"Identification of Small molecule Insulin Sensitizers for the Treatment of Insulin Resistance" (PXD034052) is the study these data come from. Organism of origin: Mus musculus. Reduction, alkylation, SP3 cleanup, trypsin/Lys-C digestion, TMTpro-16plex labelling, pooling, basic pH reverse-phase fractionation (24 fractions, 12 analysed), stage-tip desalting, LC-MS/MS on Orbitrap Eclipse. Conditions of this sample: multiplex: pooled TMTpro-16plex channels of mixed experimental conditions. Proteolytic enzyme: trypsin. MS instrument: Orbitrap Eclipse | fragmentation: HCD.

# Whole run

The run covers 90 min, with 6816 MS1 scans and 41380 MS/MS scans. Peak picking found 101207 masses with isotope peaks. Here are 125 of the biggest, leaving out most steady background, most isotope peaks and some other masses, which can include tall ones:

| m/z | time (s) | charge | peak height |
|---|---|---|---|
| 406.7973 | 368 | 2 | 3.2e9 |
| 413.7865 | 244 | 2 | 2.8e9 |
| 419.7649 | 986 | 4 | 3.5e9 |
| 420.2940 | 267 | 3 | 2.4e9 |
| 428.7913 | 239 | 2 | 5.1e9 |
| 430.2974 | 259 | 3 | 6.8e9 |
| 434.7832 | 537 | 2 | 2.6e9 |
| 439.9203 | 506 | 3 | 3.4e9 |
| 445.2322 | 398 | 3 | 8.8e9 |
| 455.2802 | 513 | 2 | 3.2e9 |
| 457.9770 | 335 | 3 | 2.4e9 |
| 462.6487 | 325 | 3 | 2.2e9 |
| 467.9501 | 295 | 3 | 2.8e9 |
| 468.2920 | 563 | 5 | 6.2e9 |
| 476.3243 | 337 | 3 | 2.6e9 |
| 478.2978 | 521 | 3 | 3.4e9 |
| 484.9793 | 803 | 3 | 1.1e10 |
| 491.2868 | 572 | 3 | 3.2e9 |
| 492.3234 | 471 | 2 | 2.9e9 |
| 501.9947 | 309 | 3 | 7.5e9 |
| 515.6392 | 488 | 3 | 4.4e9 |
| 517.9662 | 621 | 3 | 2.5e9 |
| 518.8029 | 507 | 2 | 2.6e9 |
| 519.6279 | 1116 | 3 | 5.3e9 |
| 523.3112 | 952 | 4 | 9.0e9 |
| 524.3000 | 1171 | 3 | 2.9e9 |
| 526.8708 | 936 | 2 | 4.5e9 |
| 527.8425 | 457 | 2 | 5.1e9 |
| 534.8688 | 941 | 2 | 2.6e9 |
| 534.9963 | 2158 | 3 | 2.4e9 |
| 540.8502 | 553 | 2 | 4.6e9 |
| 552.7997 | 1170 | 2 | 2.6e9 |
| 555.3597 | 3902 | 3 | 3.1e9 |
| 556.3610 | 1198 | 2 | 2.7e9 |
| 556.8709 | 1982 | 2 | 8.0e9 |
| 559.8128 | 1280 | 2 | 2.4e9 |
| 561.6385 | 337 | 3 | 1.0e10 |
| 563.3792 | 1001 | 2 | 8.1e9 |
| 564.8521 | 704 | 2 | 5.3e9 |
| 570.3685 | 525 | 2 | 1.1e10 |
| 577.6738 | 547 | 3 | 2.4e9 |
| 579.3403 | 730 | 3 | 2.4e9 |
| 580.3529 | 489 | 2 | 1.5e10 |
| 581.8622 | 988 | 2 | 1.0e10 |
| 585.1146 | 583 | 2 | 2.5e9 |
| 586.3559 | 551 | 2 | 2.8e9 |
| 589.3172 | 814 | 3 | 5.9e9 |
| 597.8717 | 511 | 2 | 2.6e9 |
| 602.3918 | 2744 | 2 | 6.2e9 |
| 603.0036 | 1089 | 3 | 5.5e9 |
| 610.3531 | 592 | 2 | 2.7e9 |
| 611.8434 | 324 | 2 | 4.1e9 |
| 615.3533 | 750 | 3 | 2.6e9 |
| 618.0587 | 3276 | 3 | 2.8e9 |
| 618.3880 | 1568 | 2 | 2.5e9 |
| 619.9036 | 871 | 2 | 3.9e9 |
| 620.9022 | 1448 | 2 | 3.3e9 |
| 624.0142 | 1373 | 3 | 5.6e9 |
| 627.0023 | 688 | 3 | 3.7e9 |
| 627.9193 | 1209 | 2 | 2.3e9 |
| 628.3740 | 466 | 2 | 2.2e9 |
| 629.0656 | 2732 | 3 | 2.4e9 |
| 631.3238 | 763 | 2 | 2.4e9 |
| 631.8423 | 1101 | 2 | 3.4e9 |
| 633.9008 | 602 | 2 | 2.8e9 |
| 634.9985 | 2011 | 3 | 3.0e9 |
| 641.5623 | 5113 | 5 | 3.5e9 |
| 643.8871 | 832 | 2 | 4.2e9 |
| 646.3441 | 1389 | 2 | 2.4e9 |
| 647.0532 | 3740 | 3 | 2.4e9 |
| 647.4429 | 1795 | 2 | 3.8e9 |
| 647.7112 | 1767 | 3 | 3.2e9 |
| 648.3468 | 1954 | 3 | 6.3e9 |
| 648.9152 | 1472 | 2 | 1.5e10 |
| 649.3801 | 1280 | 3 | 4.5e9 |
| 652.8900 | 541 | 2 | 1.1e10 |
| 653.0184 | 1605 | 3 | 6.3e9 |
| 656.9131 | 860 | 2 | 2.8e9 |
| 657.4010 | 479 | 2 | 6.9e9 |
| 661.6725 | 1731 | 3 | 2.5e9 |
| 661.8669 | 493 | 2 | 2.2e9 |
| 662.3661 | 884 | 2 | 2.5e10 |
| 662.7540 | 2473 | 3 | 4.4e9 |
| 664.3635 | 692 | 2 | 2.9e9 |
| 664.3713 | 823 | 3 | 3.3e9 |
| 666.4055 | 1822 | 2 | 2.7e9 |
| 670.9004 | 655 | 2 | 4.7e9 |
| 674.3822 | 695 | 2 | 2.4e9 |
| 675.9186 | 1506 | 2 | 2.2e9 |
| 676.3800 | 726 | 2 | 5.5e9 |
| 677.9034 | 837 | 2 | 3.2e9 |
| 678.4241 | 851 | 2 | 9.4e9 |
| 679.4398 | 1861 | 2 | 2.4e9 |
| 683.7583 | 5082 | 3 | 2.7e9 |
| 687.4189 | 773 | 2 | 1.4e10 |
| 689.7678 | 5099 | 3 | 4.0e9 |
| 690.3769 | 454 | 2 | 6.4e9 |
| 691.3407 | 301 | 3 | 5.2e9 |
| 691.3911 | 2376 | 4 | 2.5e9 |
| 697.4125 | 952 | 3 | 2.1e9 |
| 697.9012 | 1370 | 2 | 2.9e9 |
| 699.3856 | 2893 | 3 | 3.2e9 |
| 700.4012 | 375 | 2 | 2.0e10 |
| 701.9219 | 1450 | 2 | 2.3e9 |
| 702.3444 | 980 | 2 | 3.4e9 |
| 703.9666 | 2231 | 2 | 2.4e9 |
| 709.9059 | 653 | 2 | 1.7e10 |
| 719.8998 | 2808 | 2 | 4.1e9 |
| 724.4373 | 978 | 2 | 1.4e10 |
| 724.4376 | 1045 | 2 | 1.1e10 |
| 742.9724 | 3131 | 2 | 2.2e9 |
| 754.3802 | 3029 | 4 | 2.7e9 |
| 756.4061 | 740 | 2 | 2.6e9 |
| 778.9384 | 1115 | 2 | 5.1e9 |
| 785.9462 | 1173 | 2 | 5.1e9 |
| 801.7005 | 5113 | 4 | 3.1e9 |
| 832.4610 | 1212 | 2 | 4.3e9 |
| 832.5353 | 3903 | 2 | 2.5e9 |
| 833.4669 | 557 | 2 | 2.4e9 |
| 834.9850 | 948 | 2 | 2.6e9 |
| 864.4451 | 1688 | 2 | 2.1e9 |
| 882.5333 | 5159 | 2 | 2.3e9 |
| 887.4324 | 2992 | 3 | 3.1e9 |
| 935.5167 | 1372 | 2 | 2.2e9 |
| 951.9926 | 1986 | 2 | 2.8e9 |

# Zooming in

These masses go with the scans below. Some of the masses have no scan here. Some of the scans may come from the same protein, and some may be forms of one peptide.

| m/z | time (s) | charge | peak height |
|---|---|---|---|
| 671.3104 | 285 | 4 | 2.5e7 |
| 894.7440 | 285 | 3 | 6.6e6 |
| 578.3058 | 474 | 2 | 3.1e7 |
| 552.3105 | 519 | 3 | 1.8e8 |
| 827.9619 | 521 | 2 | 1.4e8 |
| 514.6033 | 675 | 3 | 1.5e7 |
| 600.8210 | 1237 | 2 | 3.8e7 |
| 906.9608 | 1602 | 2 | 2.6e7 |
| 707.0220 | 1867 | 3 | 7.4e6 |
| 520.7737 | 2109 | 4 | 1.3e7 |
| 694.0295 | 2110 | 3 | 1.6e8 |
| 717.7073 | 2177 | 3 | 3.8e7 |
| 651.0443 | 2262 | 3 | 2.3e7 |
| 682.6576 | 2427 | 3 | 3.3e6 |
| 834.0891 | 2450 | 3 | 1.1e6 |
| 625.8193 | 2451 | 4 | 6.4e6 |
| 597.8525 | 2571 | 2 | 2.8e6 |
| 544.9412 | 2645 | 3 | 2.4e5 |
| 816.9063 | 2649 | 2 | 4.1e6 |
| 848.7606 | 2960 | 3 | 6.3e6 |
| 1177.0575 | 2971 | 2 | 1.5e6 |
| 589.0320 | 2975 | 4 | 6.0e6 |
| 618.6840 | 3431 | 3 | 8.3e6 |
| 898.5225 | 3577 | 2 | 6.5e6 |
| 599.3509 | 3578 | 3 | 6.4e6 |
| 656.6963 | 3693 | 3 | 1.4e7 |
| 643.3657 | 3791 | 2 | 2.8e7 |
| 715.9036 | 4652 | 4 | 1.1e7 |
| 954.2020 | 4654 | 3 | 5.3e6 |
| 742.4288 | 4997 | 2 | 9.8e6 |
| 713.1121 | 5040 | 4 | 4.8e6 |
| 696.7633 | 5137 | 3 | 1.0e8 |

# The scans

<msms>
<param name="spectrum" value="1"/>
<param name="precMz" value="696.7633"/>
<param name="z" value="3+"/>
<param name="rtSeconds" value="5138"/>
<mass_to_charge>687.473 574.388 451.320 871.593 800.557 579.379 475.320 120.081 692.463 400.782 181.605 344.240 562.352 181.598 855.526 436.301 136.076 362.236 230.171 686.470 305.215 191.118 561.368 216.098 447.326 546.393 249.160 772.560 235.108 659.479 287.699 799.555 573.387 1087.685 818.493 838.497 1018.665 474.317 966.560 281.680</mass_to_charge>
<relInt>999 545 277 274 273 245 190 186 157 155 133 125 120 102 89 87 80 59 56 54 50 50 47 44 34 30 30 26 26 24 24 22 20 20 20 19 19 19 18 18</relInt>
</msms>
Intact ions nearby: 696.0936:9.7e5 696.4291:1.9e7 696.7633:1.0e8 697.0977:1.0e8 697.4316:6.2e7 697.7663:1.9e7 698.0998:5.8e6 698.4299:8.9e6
Matched peaks: 451.320 -> y1, 579.379 -> y2, 692.463 -> y3, 855.526 -> y4, 362.236 -> b1, 475.320 -> b2, 574.388 -> b3, 687.473 -> b4, 800.557 -> b5, 871.593 -> b6, 1018.665 -> b7, 561.368 -> y2-H2O, 562.352 -> y2-NH3, 281.680 -> y2-NH3^2+, 838.497 -> y4-NH3, 966.560 -> y5-NH3, 1087.685 -> b8-H2O, 447.326 -> a2, 546.393 -> a3, 659.479 -> a4, 772.560 -> a5, 216.098 -> int. SQ, 235.108 -> int. FS, 120.081 -> imm(F), 136.076 -> imm(Y), 305.215 -> intact tag
Interpretation: [TMTpro]-GLVLIAFSQYLQK[TMTpro]
P(correct): 0.99
From: Albumin (Alb, P07724)

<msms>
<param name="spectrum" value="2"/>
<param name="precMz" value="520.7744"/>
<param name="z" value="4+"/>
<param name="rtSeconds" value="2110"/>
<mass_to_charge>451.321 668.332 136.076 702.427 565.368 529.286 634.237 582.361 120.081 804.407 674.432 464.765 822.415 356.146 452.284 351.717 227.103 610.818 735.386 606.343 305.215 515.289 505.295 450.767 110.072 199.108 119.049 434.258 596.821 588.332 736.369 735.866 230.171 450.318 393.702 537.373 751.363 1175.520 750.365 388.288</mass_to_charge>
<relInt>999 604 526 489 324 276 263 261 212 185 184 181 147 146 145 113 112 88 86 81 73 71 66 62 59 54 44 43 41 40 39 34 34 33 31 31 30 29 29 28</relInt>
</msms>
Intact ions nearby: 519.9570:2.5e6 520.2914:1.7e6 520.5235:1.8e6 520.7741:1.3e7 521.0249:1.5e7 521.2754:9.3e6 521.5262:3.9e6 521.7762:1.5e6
Matched peaks: 451.321 -> y1, 582.361 -> y2, 452.284 -> b1, 565.368 -> b2, 702.427 -> b3, 351.717 -> b3^2+, 464.765 -> b5^2+, 529.286 -> b6^2+, 610.818 -> b7^2+, 668.332 -> b8^2+, 537.373 -> a2, 674.432 -> a3, 199.108 -> int. PE-CO, 227.103 -> int. PE, 356.146 -> int. PEE, 634.237 -> int. PEEYD, 110.072 -> imm(H), 120.081 -> imm(F), 136.076 -> imm(Y), 305.215 -> intact tag
Interpretation: [TMTpro]-FLHPEEYDYMK[TMTpro]
P(correct): 0.99
From: Calumenin (Calu, O35887)

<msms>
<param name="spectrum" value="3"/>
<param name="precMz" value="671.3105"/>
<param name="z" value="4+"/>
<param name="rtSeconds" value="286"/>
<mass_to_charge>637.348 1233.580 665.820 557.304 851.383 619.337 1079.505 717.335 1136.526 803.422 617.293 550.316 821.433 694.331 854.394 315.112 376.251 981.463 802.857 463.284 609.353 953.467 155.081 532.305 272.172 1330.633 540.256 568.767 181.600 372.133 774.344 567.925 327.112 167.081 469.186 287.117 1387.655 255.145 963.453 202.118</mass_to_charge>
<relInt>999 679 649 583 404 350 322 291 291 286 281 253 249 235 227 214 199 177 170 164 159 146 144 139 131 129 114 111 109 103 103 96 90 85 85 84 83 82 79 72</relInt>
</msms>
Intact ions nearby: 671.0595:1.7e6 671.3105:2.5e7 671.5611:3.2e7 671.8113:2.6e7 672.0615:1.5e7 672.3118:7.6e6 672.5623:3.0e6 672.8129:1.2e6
Matched peaks: 272.172 -> y2, 557.304 -> y5, 717.335 -> y6, 854.394 -> y7, 1079.505 -> y10, 540.256 -> y10^2+, 1136.526 -> y11, 568.767 -> y11^2+, 1233.580 -> y12, 617.293 -> y12^2+, 1330.633 -> y13, 665.820 -> y13^2+, 1387.655 -> y14, 694.331 -> y14^2+, 774.344 -> y15^2+, 802.857 -> y16^2+, 851.383 -> y17^2+, 567.925 -> y17^3+, 376.251 -> b1, 463.284 -> b2, 550.316 -> b3, 637.348 -> b4, 821.433 -> b6, 981.463 -> b7, 255.145 -> y2-NH3, 532.305 -> b3-H2O, 619.337 -> b4-H2O, 803.422 -> b6-H2O, 963.453 -> b7-H2O, 609.353 -> a4, 953.467 -> a7, 155.081 -> int. PG, 315.112 -> int. C[Carbamidomethyl]PG, 372.133 -> int. PGC[Carbamidomethyl]G, 469.186 -> int. PGC[Carbamidomethyl]GP
Interpretation: [TMTpro]-ASSSPSC[Carbamidomethyl]PGC[Carbamidomethyl]GPPGPGAHC[Carbamidomethyl]PSTPR
P(correct): 0.99
From: 5'-nucleotidase domain containing 2 (Nt5dc2, A0A2I3BR81)

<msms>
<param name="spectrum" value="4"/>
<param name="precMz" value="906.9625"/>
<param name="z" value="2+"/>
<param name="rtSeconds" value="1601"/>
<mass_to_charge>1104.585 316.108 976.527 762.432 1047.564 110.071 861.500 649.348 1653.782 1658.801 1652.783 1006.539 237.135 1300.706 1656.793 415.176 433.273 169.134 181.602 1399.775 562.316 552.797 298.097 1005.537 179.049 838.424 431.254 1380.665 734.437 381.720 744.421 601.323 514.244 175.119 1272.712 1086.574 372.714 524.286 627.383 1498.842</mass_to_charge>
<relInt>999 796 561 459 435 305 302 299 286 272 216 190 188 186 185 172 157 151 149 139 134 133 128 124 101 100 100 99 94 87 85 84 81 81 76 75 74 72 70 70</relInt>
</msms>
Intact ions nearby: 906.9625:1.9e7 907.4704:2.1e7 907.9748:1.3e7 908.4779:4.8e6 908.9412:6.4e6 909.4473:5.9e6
Matched peaks: 175.119 -> y1, 627.383 -> y5, 1005.537 -> y8
Interpretation: [TMTpro]-EMQDNTYPEILR
P(correct): 0.60
From: ATP-dependent RNA helicase DHX15 (Dhx15, O35286), if the peptide is right

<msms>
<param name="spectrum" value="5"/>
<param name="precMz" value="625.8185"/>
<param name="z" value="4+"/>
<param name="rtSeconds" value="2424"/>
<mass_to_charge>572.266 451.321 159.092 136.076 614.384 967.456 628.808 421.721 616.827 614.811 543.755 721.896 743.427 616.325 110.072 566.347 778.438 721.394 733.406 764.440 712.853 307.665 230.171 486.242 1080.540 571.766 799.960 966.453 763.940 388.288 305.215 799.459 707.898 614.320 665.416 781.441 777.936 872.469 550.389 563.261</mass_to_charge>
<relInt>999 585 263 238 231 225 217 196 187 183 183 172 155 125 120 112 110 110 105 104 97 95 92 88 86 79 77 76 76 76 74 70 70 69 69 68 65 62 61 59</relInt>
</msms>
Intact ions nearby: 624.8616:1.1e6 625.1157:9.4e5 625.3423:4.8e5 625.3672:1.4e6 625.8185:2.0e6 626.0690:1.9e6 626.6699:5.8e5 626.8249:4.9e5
Matched peaks: 451.321 -> y1, 614.384 -> y2, 743.427 -> y3, 872.469 -> y4, 614.320 -> b3, 307.665 -> b3^2+, 421.721 -> b5^2+, 486.242 -> b6^2+, 543.755 -> b7^2+, 572.266 -> b8^2+, 628.808 -> b9^2+, 563.261 -> b8-H2O^2+, 712.853 -> b11-H2O^2+, 110.072 -> imm(H), 136.076 -> imm(Y), 159.092 -> imm(W), 305.215 -> intact tag
Interpretation: [TMTpro]-GHDLN[Deamidated]EDGLVSWEEYK[TMTpro]
P(correct): 0.95
From: Calumenin (Calu, O35887)

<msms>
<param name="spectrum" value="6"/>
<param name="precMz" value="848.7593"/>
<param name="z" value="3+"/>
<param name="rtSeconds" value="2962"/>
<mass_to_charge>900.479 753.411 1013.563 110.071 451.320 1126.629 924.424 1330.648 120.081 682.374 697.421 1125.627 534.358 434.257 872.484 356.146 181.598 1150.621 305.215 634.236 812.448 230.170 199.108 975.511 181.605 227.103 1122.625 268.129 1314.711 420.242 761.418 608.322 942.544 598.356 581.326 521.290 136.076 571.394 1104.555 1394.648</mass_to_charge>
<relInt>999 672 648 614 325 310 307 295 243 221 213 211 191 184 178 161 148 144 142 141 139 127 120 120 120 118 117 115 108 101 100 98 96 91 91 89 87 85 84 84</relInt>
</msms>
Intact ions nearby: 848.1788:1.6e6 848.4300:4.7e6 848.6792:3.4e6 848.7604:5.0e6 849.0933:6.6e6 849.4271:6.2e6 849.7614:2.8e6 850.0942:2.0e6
Matched peaks: 451.320 -> y1, 598.356 -> y2, 761.418 -> y3, 1394.648 -> y8, 434.257 -> b1, 581.326 -> b2, 682.374 -> b3, 753.411 -> b4, 900.479 -> b5, 1013.563 -> b6, 1150.621 -> b7, 534.358 -> y2-CH4SO, 697.421 -> y3-CH4SO, 812.448 -> y4-CH4SO, 975.511 -> y5-CH4SO, 1104.555 -> y6-CH4SO, 1330.648 -> y8-CH4SO, 872.484 -> a5, 1122.625 -> a7, 199.108 -> int. PE-CO, 227.103 -> int. PE, 356.146 -> int. PEE, 634.236 -> int. PEEYD, 110.071 -> imm(H), 120.081 -> imm(F), 136.076 -> imm(Y), 305.215 -> intact tag
Interpretation: [TMTpro]-EFTAFLHPEEYDYM[Oxidation]K[TMTpro]
P(correct): 0.99
From: Calumenin (Calu, O35887)

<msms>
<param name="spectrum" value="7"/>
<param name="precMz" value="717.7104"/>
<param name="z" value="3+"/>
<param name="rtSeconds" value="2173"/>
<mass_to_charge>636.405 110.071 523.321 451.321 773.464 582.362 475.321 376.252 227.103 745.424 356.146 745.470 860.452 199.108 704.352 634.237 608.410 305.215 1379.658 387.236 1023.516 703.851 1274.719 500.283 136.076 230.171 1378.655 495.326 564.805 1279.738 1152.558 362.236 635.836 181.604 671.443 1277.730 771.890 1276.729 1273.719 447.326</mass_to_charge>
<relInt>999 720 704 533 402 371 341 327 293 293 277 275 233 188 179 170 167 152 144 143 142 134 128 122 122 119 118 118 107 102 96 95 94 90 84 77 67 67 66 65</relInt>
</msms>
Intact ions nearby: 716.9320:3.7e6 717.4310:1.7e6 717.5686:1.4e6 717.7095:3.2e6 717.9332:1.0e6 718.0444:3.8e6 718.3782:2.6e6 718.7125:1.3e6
Relative to scan 2, this peptide measures about 71.04 Da heavier. Shared peaks include that scan's y1 and y2. Shifted by that mass, divided by the ion's charge: scan 2's b1 to 523.321 (b2 here), b2 to 636.405 (b3 here), b3 to 773.464 (b4 here), b3^2+ to 387.236 (b4^2+ here), b5^2+ to 500.283 (b6^2+ here).
Matched peaks: 451.321 -> y1, 582.362 -> y2, 745.424 -> y3, 860.452 -> y4, 1023.516 -> y5, 1152.558 -> y6, 1378.655 -> y8, 376.252 -> b1, 523.321 -> b2, 636.405 -> b3, 773.464 -> b4, 387.236 -> b4^2+, 500.283 -> b6^2+, 564.805 -> b7^2+, 703.851 -> b9^2+, 495.326 -> a2, 608.410 -> a3, 745.470 -> a4, 199.108 -> int. PE-CO, 227.103 -> int. PE, 356.146 -> int. PEE, 634.237 -> int. PEEYD, 110.071 -> imm(H), 136.076 -> imm(Y), 305.215 -> intact tag, 704.352 -> b9^2+ M+1, 1379.658 -> y8 M+1
Interpretation: [TMTpro]-AFLHPEEYDYMK[TMTpro]
P(correct): 0.99
From: Calumenin (Calu, O35887)

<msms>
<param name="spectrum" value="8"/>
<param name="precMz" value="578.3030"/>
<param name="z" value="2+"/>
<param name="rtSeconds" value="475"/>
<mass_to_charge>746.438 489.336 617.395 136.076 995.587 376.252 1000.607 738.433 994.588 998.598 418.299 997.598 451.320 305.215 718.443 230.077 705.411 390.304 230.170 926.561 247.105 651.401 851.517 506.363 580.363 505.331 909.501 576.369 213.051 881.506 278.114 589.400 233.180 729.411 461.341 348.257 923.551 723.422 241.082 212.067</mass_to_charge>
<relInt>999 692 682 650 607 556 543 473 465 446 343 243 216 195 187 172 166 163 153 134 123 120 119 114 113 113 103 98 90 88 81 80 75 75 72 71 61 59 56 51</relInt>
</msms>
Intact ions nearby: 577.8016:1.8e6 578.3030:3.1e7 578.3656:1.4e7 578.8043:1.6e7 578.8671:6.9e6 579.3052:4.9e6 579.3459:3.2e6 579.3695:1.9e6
Matched peaks: 247.105 -> y2, 376.252 -> b1, 489.336 -> b2, 617.395 -> b3, 746.438 -> b4, 909.501 -> b5, 230.077 -> y2-NH3, 729.411 -> b4-NH3, 348.257 -> a1, 461.341 -> a2, 589.400 -> a3, 718.443 -> a4, 881.506 -> a5, 278.114 -> int. YN, 136.076 -> imm(Y), 305.215 -> intact tag
Interpretation: [TMTpro]-ALQEYNN
P(correct): 0.95
From: Eukaryotic translation initiation factor 3 subunit H (Eif3h, Q91WK2)

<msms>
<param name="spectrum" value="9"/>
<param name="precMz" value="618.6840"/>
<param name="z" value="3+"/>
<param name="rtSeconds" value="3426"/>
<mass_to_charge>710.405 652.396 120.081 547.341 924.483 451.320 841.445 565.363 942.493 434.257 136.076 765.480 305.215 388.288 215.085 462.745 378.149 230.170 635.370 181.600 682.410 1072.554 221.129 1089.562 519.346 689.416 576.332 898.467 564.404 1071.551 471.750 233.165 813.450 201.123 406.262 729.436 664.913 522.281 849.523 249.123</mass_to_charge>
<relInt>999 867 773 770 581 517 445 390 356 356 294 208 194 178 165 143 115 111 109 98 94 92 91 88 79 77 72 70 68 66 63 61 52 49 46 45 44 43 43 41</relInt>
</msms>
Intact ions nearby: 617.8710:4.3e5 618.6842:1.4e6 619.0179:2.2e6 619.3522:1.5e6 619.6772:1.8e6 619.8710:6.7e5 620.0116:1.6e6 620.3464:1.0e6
Matched peaks: 451.320 -> y1, 565.363 -> y2, 652.396 -> y3, 765.480 -> y4, 434.257 -> b1, 547.341 -> b2, 710.405 -> b3, 841.445 -> b4, 942.493 -> b5, 1089.562 -> b6, 635.370 -> y3-NH3, 924.483 -> b5-H2O, 1071.551 -> b6-H2O, 406.262 -> a1, 519.346 -> a2, 682.410 -> a3, 813.450 -> a4, 201.123 -> int. LS, 221.129 -> int. TF-CO, 249.123 -> int. TF, 120.081 -> imm(F), 136.076 -> imm(Y), 305.215 -> intact tag
Interpretation: [TMTpro]-EIYMTFLSNK[TMTpro]
P(correct): 0.99
From: Regulator of G-protein signaling 10 (Rgs10, Q9CQE5)

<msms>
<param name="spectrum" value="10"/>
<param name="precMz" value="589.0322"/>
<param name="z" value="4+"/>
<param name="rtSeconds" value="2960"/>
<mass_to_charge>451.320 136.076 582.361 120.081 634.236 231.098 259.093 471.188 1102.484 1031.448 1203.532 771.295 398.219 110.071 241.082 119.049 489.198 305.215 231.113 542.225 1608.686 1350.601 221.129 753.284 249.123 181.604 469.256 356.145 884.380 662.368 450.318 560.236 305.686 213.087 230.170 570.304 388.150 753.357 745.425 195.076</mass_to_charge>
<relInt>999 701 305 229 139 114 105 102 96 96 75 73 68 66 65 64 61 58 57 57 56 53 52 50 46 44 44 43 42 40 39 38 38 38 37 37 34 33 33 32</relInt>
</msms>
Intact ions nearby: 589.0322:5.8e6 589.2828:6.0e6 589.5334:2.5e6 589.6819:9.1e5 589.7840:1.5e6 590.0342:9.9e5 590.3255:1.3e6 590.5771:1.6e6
Relative to scan 7, the neutral mass is about 201.99 Da heavier. The peaks in common include that scan's y1, y2 and y3.
Matched peaks: 451.320 -> y1, 582.361 -> y2, 745.425 -> y3, 259.093 -> b2, 1608.686 -> b13, 241.082 -> b2-H2O, 388.150 -> b3-H2O, 489.198 -> b4-H2O, 560.236 -> b5-H2O, 231.098 -> a2, 221.129 -> int. FT-CO, 231.113 -> int. FT-H2O, 249.123 -> int. FT, 356.145 -> int. PEE, 398.219 -> int. FLH, 469.256 -> int. AFLH, 634.236 -> int. PEEYD, 110.071 -> imm(H), 120.081 -> imm(F), 136.076 -> imm(Y), 305.215 -> intact tag
Interpretation: EEFTAFLHPEEYDYMK[TMTpro]
P(correct): 0.90
From: Calumenin (Calu, O35887)

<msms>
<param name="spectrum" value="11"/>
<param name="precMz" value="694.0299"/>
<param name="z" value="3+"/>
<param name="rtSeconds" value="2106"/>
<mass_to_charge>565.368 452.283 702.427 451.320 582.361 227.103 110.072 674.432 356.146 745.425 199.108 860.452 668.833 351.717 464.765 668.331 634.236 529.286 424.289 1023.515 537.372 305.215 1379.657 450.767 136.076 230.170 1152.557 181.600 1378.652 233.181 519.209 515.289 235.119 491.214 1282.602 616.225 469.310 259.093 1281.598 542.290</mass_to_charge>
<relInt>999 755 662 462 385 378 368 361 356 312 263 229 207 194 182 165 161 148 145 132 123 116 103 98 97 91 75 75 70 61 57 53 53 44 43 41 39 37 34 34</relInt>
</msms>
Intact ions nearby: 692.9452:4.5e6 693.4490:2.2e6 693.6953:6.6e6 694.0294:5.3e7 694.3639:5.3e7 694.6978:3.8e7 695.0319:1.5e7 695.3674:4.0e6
The same neutral mass as scan 2, at another charge and at about the same time. The peaks in common include scan 2's b2, b3, b3^2+, b5^2+, b6^2+, b8^2+, y1 and y2.
Matched peaks: 451.320 -> y1, 582.361 -> y2, 745.425 -> y3, 860.452 -> y4, 1023.515 -> y5, 1152.557 -> y6, 1281.598 -> y7, 1378.652 -> y8, 452.283 -> b1, 565.368 -> b2, 702.427 -> b3, 351.717 -> b3^2+, 464.765 -> b5^2+, 529.286 -> b6^2+, 668.331 -> b8^2+, 424.289 -> a1, 537.372 -> a2, 674.432 -> a3, 199.108 -> int. PE-CO, 227.103 -> int. PE, 235.119 -> int. HP, 259.093 -> int. EE, 356.146 -> int. PEE, 519.209 -> int. PEEY, 634.236 -> int. PEEYD, 110.072 -> imm(H), 136.076 -> imm(Y), 305.215 -> intact tag, 668.833 -> b8^2+ M+1, 1282.602 -> y7 M+1, 1379.657 -> y8 M+1
Interpretation: [TMTpro]-FLHPEEYDYMK[TMTpro]
P(correct): 0.99
From: Calumenin (Calu, O35887)

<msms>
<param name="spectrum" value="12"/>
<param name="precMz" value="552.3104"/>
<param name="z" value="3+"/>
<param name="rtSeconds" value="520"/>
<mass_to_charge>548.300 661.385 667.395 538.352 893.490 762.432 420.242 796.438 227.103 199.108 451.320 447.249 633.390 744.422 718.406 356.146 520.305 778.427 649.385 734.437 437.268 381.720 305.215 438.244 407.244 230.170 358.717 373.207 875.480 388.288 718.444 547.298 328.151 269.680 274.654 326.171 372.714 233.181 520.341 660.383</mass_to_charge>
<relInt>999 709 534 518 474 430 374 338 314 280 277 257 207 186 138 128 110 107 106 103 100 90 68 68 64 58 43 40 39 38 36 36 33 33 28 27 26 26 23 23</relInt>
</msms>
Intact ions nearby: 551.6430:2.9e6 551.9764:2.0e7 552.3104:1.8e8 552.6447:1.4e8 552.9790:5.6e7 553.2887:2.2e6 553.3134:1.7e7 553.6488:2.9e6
Matched peaks: 451.320 -> y1, 538.352 -> y2, 269.680 -> y2^2+, 667.395 -> y3, 796.438 -> y4, 893.490 -> y5, 447.249 -> y5^2+, 420.242 -> b1, 548.300 -> b2, 661.385 -> b3, 762.432 -> b4, 520.341 -> y2-H2O, 649.385 -> y3-H2O, 778.427 -> y4-H2O, 875.480 -> y5-H2O, 438.244 -> y5-H2O^2+, 744.422 -> b4-H2O, 520.305 -> a2, 633.390 -> a3, 734.437 -> a4, 199.108 -> int. TP, 227.103 -> int. PE, 328.151 -> int. TPE, 356.146 -> int. PEE, 305.215 -> intact tag
Interpretation: [TMTpro]-DQLTPEESK[TMTpro]
P(correct): 0.99
From: Calumenin (Calu, O35887)

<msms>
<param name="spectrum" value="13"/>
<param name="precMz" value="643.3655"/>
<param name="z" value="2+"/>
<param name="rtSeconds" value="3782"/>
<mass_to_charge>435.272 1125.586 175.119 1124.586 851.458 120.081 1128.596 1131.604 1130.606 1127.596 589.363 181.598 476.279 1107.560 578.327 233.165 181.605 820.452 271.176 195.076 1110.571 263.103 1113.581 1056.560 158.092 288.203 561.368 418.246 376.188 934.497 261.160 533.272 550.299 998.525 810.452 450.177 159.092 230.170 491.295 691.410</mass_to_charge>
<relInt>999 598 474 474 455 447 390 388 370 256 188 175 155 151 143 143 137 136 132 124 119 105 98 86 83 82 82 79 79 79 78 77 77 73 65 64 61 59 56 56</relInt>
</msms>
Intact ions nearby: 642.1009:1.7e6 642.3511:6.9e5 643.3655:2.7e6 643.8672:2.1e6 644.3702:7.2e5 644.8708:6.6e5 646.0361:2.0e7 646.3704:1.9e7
Matched peaks: 175.119 -> y1, 288.203 -> y2, 435.272 -> y3, 550.299 -> y4, 810.452 -> y6, 476.279 -> b2, 589.363 -> b3, 851.458 -> b5, 998.525 -> b6, 158.092 -> y1-NH3, 271.176 -> y2-NH3, 418.246 -> y3-NH3, 533.272 -> y4-NH3, 561.368 -> a3, 233.165 -> int. LF-CO, 261.160 -> int. LF, 263.103 -> int. FD, 376.188 -> int. LFD, 120.081 -> imm(F)
Interpretation: [TMTpro]-GNLFDFLR
P(correct): 0.99
From: 5'-nucleotidase domain containing 2 (Nt5dc2, A0A2I3BR81)

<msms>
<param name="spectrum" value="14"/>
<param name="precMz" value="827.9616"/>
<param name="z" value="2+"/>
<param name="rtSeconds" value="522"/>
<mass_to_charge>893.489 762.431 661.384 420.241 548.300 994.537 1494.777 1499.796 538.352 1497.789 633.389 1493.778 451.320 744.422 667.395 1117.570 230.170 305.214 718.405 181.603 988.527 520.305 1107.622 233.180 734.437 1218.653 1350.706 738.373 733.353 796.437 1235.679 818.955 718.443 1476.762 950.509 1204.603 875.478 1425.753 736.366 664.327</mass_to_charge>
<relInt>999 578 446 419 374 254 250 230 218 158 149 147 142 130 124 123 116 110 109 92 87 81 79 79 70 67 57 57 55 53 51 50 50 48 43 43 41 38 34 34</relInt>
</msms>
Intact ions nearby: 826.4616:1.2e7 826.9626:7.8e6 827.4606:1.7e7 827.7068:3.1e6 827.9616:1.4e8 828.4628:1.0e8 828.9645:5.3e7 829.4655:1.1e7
The same neutral mass as scan 12, in a different charge state and at about the same time. The peaks in common include that scan's b2, b3, b4, y1, y2, y3, y4 and y5.
Matched peaks: 451.320 -> y1, 538.352 -> y2, 667.395 -> y3, 796.437 -> y4, 893.489 -> y5, 994.537 -> y6, 1107.622 -> y7, 1235.679 -> y8, 420.241 -> b1, 548.300 -> b2, 661.384 -> b3, 762.431 -> b4, 988.527 -> b6, 1117.570 -> b7, 1204.603 -> b8, 875.478 -> y5-H2O, 1218.653 -> y8-NH3, 744.422 -> b4-H2O, 520.305 -> a2, 633.389 -> a3, 734.437 -> a4, 818.955 -> parent-H2O^2+, 305.214 -> intact tag
Interpretation: [TMTpro]-DQLTPEESK[TMTpro]
P(correct): 0.99
From: Calumenin (Calu, O35887)

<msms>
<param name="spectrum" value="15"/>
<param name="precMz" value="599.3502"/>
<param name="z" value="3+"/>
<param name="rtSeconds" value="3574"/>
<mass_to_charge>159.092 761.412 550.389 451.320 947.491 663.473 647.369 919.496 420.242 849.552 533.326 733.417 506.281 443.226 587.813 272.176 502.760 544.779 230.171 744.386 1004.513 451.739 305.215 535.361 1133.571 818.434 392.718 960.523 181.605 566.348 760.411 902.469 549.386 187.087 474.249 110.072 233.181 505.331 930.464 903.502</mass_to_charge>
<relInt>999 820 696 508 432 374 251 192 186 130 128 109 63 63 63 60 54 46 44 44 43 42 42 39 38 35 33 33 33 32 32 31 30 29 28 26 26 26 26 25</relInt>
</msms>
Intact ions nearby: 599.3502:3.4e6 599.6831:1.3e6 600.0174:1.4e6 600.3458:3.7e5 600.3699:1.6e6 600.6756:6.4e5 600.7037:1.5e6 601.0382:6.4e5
Matched peaks: 451.320 -> y1, 550.389 -> y2, 663.473 -> y3, 849.552 -> y4, 420.242 -> b1, 533.326 -> b2, 647.369 -> b3, 761.412 -> b4, 947.491 -> b5, 1133.571 -> b6, 744.386 -> b4-NH3, 930.464 -> b5-NH3, 505.331 -> a2, 733.417 -> a4, 919.496 -> a5, 159.092 -> imm(W), 305.215 -> intact tag
Interpretation: [TMTpro]-DINNWWIVK[TMTpro]
P(correct): 0.99
From: Protein O-mannosyl-transferase 1 (Pomt1, Q8R2R1)

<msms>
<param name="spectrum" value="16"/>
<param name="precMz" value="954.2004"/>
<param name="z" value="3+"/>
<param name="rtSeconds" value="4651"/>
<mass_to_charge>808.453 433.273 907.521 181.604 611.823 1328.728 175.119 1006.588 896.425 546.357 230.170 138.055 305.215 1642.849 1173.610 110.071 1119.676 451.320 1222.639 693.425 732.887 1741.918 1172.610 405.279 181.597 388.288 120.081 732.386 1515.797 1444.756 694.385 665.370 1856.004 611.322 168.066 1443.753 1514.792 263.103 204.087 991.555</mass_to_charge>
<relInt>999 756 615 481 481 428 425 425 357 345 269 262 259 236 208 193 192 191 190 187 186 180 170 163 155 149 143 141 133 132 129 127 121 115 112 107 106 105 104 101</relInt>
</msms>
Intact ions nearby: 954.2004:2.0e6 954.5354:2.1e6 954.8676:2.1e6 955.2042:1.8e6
Matched peaks: 175.119 -> y1, 896.425 -> y7, 1328.728 -> y8, 1443.753 -> y9, 1514.792 -> y10, 1642.849 -> y11, 1741.918 -> y12, 433.273 -> b1, 546.357 -> b2, 693.425 -> b3, 808.453 -> b4, 907.521 -> b5, 1006.588 -> b6, 1119.676 -> b7, 405.279 -> a1, 263.103 -> int. FD, 120.081 -> imm(F), 305.215 -> intact tag, 1444.756 -> y9 M+1, 1515.797 -> y10 M+1
Interpretation: [TMTpro]-QLFDVVIVQADK[TMTpro]PNFFTDR
P(correct): 0.99
From: 5'-nucleotidase domain containing 2 (Nt5dc2, A0A2I3BR81)

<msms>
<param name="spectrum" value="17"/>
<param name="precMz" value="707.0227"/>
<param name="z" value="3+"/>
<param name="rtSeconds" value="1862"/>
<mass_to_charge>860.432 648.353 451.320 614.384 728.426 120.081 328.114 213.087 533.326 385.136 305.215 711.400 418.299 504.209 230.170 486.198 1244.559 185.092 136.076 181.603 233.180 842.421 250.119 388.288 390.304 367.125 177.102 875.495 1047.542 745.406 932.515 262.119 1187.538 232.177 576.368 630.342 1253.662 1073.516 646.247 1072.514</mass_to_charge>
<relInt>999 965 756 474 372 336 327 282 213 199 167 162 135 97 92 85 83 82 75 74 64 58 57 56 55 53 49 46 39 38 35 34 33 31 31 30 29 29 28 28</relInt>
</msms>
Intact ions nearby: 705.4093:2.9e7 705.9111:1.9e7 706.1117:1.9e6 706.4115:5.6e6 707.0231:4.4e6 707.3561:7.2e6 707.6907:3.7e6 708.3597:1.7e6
Matched peaks: 451.320 -> y1, 614.384 -> y2, 728.426 -> y3, 875.495 -> y4, 932.515 -> y5, 1047.542 -> y6, 418.299 -> b1, 533.326 -> b2, 648.353 -> b3, 745.406 -> b4, 860.432 -> b5, 1072.514 -> b7, 1187.538 -> b8, 1244.559 -> b9, 711.400 -> y3-NH3, 630.342 -> b3-H2O, 842.421 -> b5-H2O, 390.304 -> a1, 185.092 -> int. DP-CO, 213.087 -> int. DP, 262.119 -> int. FN, 328.114 -> int. DDP, 385.136 -> int. PDDG, 646.247 -> int. PDDGFN, 120.081 -> imm(F), 136.076 -> imm(Y), 305.215 -> intact tag, 1073.516 -> b7 M+1
Interpretation: [TMTpro]-LDDPDPDDGFNYK[TMTpro]
P(correct): 0.99
From: Calumenin (Calu, O35887)

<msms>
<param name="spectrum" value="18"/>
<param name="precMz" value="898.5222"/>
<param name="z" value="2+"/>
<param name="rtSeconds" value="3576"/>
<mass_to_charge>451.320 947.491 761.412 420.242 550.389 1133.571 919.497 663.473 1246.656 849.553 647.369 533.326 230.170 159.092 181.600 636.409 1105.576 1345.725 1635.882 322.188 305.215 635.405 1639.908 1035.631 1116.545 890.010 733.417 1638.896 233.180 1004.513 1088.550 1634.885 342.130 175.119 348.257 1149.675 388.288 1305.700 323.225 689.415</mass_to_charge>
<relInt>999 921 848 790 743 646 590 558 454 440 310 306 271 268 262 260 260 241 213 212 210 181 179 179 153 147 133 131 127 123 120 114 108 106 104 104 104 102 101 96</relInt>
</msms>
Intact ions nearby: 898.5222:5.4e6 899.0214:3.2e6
Same neutral mass as scan 15, at another charge and at about the same time. Recurring here: scan 15's b3, b4, b5, b6, y1, y2, y3 and y4.
Matched peaks: 451.320 -> y1, 550.389 -> y2, 663.473 -> y3, 849.553 -> y4, 1035.631 -> y5, 1149.675 -> y6, 420.242 -> b1, 533.326 -> b2, 647.369 -> b3, 761.412 -> b4, 947.491 -> b5, 1133.571 -> b6, 1246.656 -> b7, 1345.725 -> b8, 1116.545 -> b6-NH3, 733.417 -> a4, 919.497 -> a5, 1105.576 -> a6, 890.010 -> parent-NH3^2+, 159.092 -> imm(W), 305.215 -> intact tag
Interpretation: [TMTpro]-DINNWWIVK[TMTpro]
P(correct): 0.99
From: Protein O-mannosyl-transferase 1 (Pomt1, Q8R2R1)

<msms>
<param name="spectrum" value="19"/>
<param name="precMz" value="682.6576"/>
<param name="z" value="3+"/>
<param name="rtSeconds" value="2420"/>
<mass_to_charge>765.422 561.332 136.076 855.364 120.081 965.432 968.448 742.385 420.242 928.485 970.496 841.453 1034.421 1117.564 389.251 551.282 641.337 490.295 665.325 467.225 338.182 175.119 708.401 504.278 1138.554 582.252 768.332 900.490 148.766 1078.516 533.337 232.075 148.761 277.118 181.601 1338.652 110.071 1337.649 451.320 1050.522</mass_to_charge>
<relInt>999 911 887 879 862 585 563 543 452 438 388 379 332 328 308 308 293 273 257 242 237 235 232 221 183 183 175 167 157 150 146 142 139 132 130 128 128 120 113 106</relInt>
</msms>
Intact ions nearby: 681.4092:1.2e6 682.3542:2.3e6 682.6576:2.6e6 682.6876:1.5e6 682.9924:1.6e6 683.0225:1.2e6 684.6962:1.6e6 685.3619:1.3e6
Matched peaks: 175.119 -> y1, 338.182 -> y2, 467.225 -> y3, 582.252 -> y4, 768.332 -> y5, 855.364 -> y6, 968.448 -> y7, 1138.554 -> y9, 420.242 -> b1, 551.282 -> b2, 665.325 -> b3, 965.432 -> b6, 1078.516 -> b7, 1050.522 -> a7, 136.076 -> imm(Y)
Interpretation: [TMTpro]-DMNQDGLISWDEYR
P(correct): 0.99
From: a variant or close relative of Calumenin (Calu, O35887)

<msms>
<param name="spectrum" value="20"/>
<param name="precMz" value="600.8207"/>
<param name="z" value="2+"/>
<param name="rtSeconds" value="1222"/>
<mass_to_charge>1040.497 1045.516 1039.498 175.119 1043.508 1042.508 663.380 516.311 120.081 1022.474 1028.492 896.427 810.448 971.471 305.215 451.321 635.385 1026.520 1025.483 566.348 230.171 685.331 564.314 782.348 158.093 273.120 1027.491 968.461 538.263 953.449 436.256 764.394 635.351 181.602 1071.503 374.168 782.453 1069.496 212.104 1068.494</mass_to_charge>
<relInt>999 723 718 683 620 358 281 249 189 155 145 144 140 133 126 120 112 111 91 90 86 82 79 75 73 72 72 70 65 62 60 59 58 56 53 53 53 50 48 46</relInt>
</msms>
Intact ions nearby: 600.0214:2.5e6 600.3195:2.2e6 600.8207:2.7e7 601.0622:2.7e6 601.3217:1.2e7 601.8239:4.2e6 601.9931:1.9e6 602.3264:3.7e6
Matched peaks: 175.119 -> y1, 538.263 -> y4, 685.331 -> y5, 516.311 -> b2, 663.380 -> b3, 810.448 -> b4, 1026.520 -> b6, 158.093 -> y1-NH3, 273.120 -> y2-NH3, 374.168 -> y3-NH3, 782.348 -> y6-NH3, 635.385 -> a3, 782.453 -> a4, 120.081 -> imm(F), 305.215 -> intact tag
Interpretation: [TMTpro]-PNFFTDR
P(correct): 0.95
From: 5'-nucleotidase domain containing 2 (Nt5dc2, A0A2I3BR81)

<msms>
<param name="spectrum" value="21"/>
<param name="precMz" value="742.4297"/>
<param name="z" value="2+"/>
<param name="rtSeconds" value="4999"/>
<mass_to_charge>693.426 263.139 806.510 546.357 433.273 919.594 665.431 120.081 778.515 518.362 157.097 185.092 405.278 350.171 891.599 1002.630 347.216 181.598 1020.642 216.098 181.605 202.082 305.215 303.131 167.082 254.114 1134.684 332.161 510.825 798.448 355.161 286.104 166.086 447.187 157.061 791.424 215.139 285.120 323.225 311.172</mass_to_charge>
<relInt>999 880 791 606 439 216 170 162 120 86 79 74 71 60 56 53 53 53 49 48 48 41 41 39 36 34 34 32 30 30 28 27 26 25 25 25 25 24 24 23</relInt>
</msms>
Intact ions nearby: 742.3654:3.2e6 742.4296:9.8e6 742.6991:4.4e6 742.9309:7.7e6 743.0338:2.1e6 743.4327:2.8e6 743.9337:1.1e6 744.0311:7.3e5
Matched peaks: 166.086 -> y1, 263.139 -> y2, 350.171 -> y3, 791.424 -> y7, 433.273 -> b1, 546.357 -> b2, 693.426 -> b3, 806.510 -> b4, 919.594 -> b5, 1020.642 -> b6, 1134.684 -> b7, 332.161 -> y3-H2O, 447.187 -> y4-NH3, 1002.630 -> b6-H2O, 405.278 -> a1, 518.362 -> a2, 665.431 -> a3, 778.515 -> a4, 891.599 -> a5, 157.097 -> int. SP-CO, 167.082 -> int. SP-H2O, 185.092 -> int. SP, 202.082 -> int. NS, 215.139 -> int. IT, 216.098 -> int. TN, 285.120 -> int. TNS-H2O, 303.131 -> int. TNS, 120.081 -> imm(F), 305.215 -> intact tag
Interpretation: [TMTpro]-QLFLITNSPF
P(correct): 0.99
From: 5'-nucleotidase domain containing 2 (Nt5dc2, A0A2I3BR81)

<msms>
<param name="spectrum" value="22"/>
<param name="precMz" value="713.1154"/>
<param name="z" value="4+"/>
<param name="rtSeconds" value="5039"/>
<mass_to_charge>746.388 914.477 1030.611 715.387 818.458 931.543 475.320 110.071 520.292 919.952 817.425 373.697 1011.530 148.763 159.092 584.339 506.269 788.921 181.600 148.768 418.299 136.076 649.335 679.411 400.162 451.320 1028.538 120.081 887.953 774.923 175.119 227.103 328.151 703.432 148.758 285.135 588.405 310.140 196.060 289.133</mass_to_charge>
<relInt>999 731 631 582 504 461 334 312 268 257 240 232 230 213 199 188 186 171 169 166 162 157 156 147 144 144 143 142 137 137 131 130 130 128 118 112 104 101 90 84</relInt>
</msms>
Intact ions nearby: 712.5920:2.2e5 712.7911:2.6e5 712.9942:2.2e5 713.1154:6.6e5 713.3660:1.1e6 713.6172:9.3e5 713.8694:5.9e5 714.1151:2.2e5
Matched peaks: 175.119 -> y1, 520.292 -> y4, 649.335 -> y5, 746.388 -> y6, 373.697 -> y6^2+, 817.425 -> y7, 914.477 -> y8, 1011.530 -> y9, 506.269 -> y9^2+, 418.299 -> b1, 475.320 -> b2, 588.405 -> b3, 703.432 -> b4, 818.458 -> b5, 931.543 -> b6, 1030.611 -> b7, 584.339 -> b8^2+, 715.387 -> b10^2+, 788.921 -> b11^2+, 919.952 -> b13^2+, 289.133 -> y2-NH3, 227.103 -> int. PE, 285.135 -> int. HF, 310.140 -> int. DPP, 328.151 -> int. PET, 400.162 -> int. HFD, 110.071 -> imm(H), 120.081 -> imm(F)
Interpretation: [TMTpro]-LGIDDLVHFDFM[Oxidation]DPPAPETLMR
P(correct): 0.90
From: ATP-dependent RNA helicase DHX15 (Dhx15, O35286)

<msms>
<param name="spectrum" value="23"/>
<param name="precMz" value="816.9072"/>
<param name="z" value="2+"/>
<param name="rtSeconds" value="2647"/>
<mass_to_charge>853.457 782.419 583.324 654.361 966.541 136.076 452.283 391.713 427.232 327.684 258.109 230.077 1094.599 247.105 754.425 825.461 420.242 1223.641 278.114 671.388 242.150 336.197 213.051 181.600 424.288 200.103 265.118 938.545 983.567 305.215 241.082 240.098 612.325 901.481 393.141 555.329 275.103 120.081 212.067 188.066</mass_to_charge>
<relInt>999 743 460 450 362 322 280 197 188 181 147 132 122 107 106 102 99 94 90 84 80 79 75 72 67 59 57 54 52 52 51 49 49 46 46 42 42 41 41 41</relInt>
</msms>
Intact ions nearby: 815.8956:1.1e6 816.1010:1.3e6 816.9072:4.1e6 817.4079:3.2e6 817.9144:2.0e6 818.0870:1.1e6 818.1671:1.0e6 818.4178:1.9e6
Against scan 8, the neutral mass is about 477.21 Da heavier. The peaks in common include scan 8's y2. Shifted by that mass: that scan's b1 to 853.457 (b5 here), b2 to 966.541 (b6 here), b3 to 1094.599 (b7 here), b4 to 1223.641 (b8 here).
Matched peaks: 247.105 -> y2, 452.283 -> b1, 583.324 -> b2, 654.361 -> b3, 782.419 -> b4, 853.457 -> b5, 966.541 -> b6, 1094.599 -> b7, 1223.641 -> b8, 230.077 -> y2-NH3, 393.141 -> y3-NH3, 424.288 -> a1, 555.329 -> a2, 754.425 -> a4, 825.461 -> a5, 938.545 -> a6, 200.103 -> int. AQ, 240.098 -> int. QE-H2O, 242.150 -> int. LQ, 258.109 -> int. QE, 278.114 -> int. YN, 120.081 -> imm(F), 136.076 -> imm(Y), 305.215 -> intact tag
Interpretation: [TMTpro]-FMAQALQEYNN
P(correct): 0.99
From: Eukaryotic translation initiation factor 3 subunit H (Eif3h, Q91WK2)

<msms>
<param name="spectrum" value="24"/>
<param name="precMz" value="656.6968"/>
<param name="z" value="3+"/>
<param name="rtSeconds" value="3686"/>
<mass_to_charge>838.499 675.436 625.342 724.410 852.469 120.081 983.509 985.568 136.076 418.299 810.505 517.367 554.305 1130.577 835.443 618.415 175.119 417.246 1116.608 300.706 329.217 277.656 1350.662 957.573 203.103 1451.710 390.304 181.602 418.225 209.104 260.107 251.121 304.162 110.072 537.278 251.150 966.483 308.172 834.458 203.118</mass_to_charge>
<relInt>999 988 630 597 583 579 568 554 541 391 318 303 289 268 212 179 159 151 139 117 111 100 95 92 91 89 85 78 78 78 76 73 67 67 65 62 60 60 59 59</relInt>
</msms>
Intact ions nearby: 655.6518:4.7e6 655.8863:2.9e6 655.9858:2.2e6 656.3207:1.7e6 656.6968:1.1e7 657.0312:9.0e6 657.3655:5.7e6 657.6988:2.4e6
Matched peaks: 175.119 -> y1, 304.162 -> y2, 417.246 -> y3, 554.305 -> y4, 277.656 -> y4^2+, 625.342 -> y5, 724.410 -> y6, 852.469 -> y7, 983.509 -> y8, 1130.577 -> y9, 1350.662 -> y11, 1451.710 -> y12, 418.299 -> b1, 517.367 -> b2, 618.415 -> b3, 675.436 -> b4, 838.499 -> b5, 985.568 -> b6, 1116.608 -> b7, 537.278 -> y4-NH3, 834.458 -> y7-H2O, 835.443 -> y7-NH3, 418.225 -> y7-NH3^2+, 966.483 -> y8-NH3, 390.304 -> a1, 810.505 -> a5, 957.573 -> a6, 209.104 -> int. AH, 251.150 -> int. HL, 260.107 -> int. MQ, 308.172 -> int. VAH, 110.072 -> imm(H), 120.081 -> imm(F), 136.076 -> imm(Y)
Interpretation: [TMTpro]-LVTGYFMQVAHLER
P(correct): 0.99
From: ATP-dependent RNA helicase DHX15 (Dhx15, O35286)

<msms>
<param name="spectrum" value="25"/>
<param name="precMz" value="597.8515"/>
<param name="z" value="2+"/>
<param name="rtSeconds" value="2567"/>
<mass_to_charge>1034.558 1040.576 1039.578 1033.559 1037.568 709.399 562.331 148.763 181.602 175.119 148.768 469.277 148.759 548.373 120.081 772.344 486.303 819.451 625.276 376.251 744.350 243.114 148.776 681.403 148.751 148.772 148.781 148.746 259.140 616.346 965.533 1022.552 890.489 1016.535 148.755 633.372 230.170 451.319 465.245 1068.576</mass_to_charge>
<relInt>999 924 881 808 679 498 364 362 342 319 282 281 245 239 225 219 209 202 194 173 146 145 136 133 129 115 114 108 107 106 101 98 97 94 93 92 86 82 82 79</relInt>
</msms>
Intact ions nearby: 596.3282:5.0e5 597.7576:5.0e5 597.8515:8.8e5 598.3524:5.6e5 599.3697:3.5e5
Matched peaks: 175.119 -> y1, 486.303 -> y4, 633.372 -> y5, 819.451 -> y6, 376.251 -> b1, 562.331 -> b2, 709.399 -> b3, 259.140 -> y2-NH3, 469.277 -> y4-NH3, 616.346 -> y5-NH3, 681.403 -> a3, 120.081 -> imm(F)
Interpretation: [TMTpro]-AWFPLTR
P(correct): 0.98
From: Dysferlin (Dysf, Q9ESD7)

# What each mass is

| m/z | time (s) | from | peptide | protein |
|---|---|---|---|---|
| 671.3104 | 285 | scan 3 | [TMTpro]-ASSSPSC[Carbamidomethyl]PGC[Carbamidomethyl]GPPGPGAHC[Carbamidomethyl]PSTPR | Nt5dc2 |
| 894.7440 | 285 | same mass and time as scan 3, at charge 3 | [TMTpro]-ASSSPSC[Carbamidomethyl]PGC[Carbamidomethyl]GPPGPGAHC[Carbamidomethyl]PSTPR | Nt5dc2 |
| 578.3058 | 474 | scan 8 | [TMTpro]-ALQEYNN | Eif3h |
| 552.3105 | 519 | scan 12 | [TMTpro]-DQLTPEESK[TMTpro] | Calu |
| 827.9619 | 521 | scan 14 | [TMTpro]-DQLTPEESK[TMTpro] | Calu |
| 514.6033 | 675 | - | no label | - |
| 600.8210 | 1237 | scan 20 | [TMTpro]-PNFFTDR | Nt5dc2 |
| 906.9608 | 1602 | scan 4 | [TMTpro]-EMQDNTYPEILR (uncertain) | Dhx15, if the peptide is right |
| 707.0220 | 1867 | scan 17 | [TMTpro]-LDDPDPDDGFNYK[TMTpro] | Calu |
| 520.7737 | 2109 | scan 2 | [TMTpro]-FLHPEEYDYMK[TMTpro] | Calu |
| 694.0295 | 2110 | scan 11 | [TMTpro]-FLHPEEYDYMK[TMTpro] | Calu |
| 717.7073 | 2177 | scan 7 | [TMTpro]-AFLHPEEYDYMK[TMTpro] | Calu |
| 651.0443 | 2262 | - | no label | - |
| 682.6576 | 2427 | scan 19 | [TMTpro]-DMNQDGLISWDEYR | a variant or close relative of Calu |
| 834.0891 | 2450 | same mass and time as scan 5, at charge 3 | [TMTpro]-GHDLN[Deamidated]EDGLVSWEEYK[TMTpro] | Calu |
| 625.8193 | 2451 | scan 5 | [TMTpro]-GHDLN[Deamidated]EDGLVSWEEYK[TMTpro] | Calu |
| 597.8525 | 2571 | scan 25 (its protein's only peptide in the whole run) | [TMTpro]-AWFPLTR | Dysf (rests on one peptide) |
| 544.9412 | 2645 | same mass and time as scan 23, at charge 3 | [TMTpro]-FMAQALQEYNN | Eif3h |
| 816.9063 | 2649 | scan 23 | [TMTpro]-FMAQALQEYNN | Eif3h |
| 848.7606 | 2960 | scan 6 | [TMTpro]-EFTAFLHPEEYDYM[Oxidation]K[TMTpro] | Calu |
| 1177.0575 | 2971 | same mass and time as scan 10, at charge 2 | EEFTAFLHPEEYDYMK[TMTpro] | Calu |
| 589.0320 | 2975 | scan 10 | EEFTAFLHPEEYDYMK[TMTpro] | Calu |
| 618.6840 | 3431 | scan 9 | [TMTpro]-EIYMTFLSNK[TMTpro] | Rgs10 |
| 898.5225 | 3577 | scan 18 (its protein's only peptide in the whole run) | [TMTpro]-DINNWWIVK[TMTpro] | Pomt1 (rests on one peptide) |
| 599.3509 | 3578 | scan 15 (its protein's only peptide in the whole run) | [TMTpro]-DINNWWIVK[TMTpro] | Pomt1 (rests on one peptide) |
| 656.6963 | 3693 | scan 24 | [TMTpro]-LVTGYFMQVAHLER | Dhx15 |
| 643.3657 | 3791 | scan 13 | [TMTpro]-GNLFDFLR | Nt5dc2 |
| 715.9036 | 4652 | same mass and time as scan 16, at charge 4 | [TMTpro]-QLFDVVIVQADK[TMTpro]PNFFTDR | Nt5dc2 |
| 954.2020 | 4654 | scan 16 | [TMTpro]-QLFDVVIVQADK[TMTpro]PNFFTDR | Nt5dc2 |
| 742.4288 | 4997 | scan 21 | [TMTpro]-QLFLITNSPF | Nt5dc2 |
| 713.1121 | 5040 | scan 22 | [TMTpro]-LGIDDLVHFDFM[Oxidation]DPPAPETLMR | Dhx15 |
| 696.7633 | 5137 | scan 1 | [TMTpro]-GLVLIAFSQYLQK[TMTpro] | Alb |

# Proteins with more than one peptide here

- Scans 2, 5, 6, 7, 10, 11, 12, 14, 17 and 19: 8 peptides of Calumenin (Calu, O35887) or of its close relatives.
- Scans 3, 13, 16, 20 and 21: 5 peptides of 5'-nucleotidase domain containing 2 (Nt5dc2, A0A2I3BR81). These scans cover residues 25-48, 296-305, 322-340 and 370-377 of its 553 residues.
- Scans 8 and 23: 2 peptides of Eukaryotic translation initiation factor 3 subunit H (Eif3h, Q91WK2). These scans cover residues 342-352 of its 352 residues.
- Scans 22 and 24: 2 peptides of ATP-dependent RNA helicase DHX15 (Dhx15, O35286). These scans cover residues 517-538 and 693-706 of its 795 residues. Scan 4 may belong here too.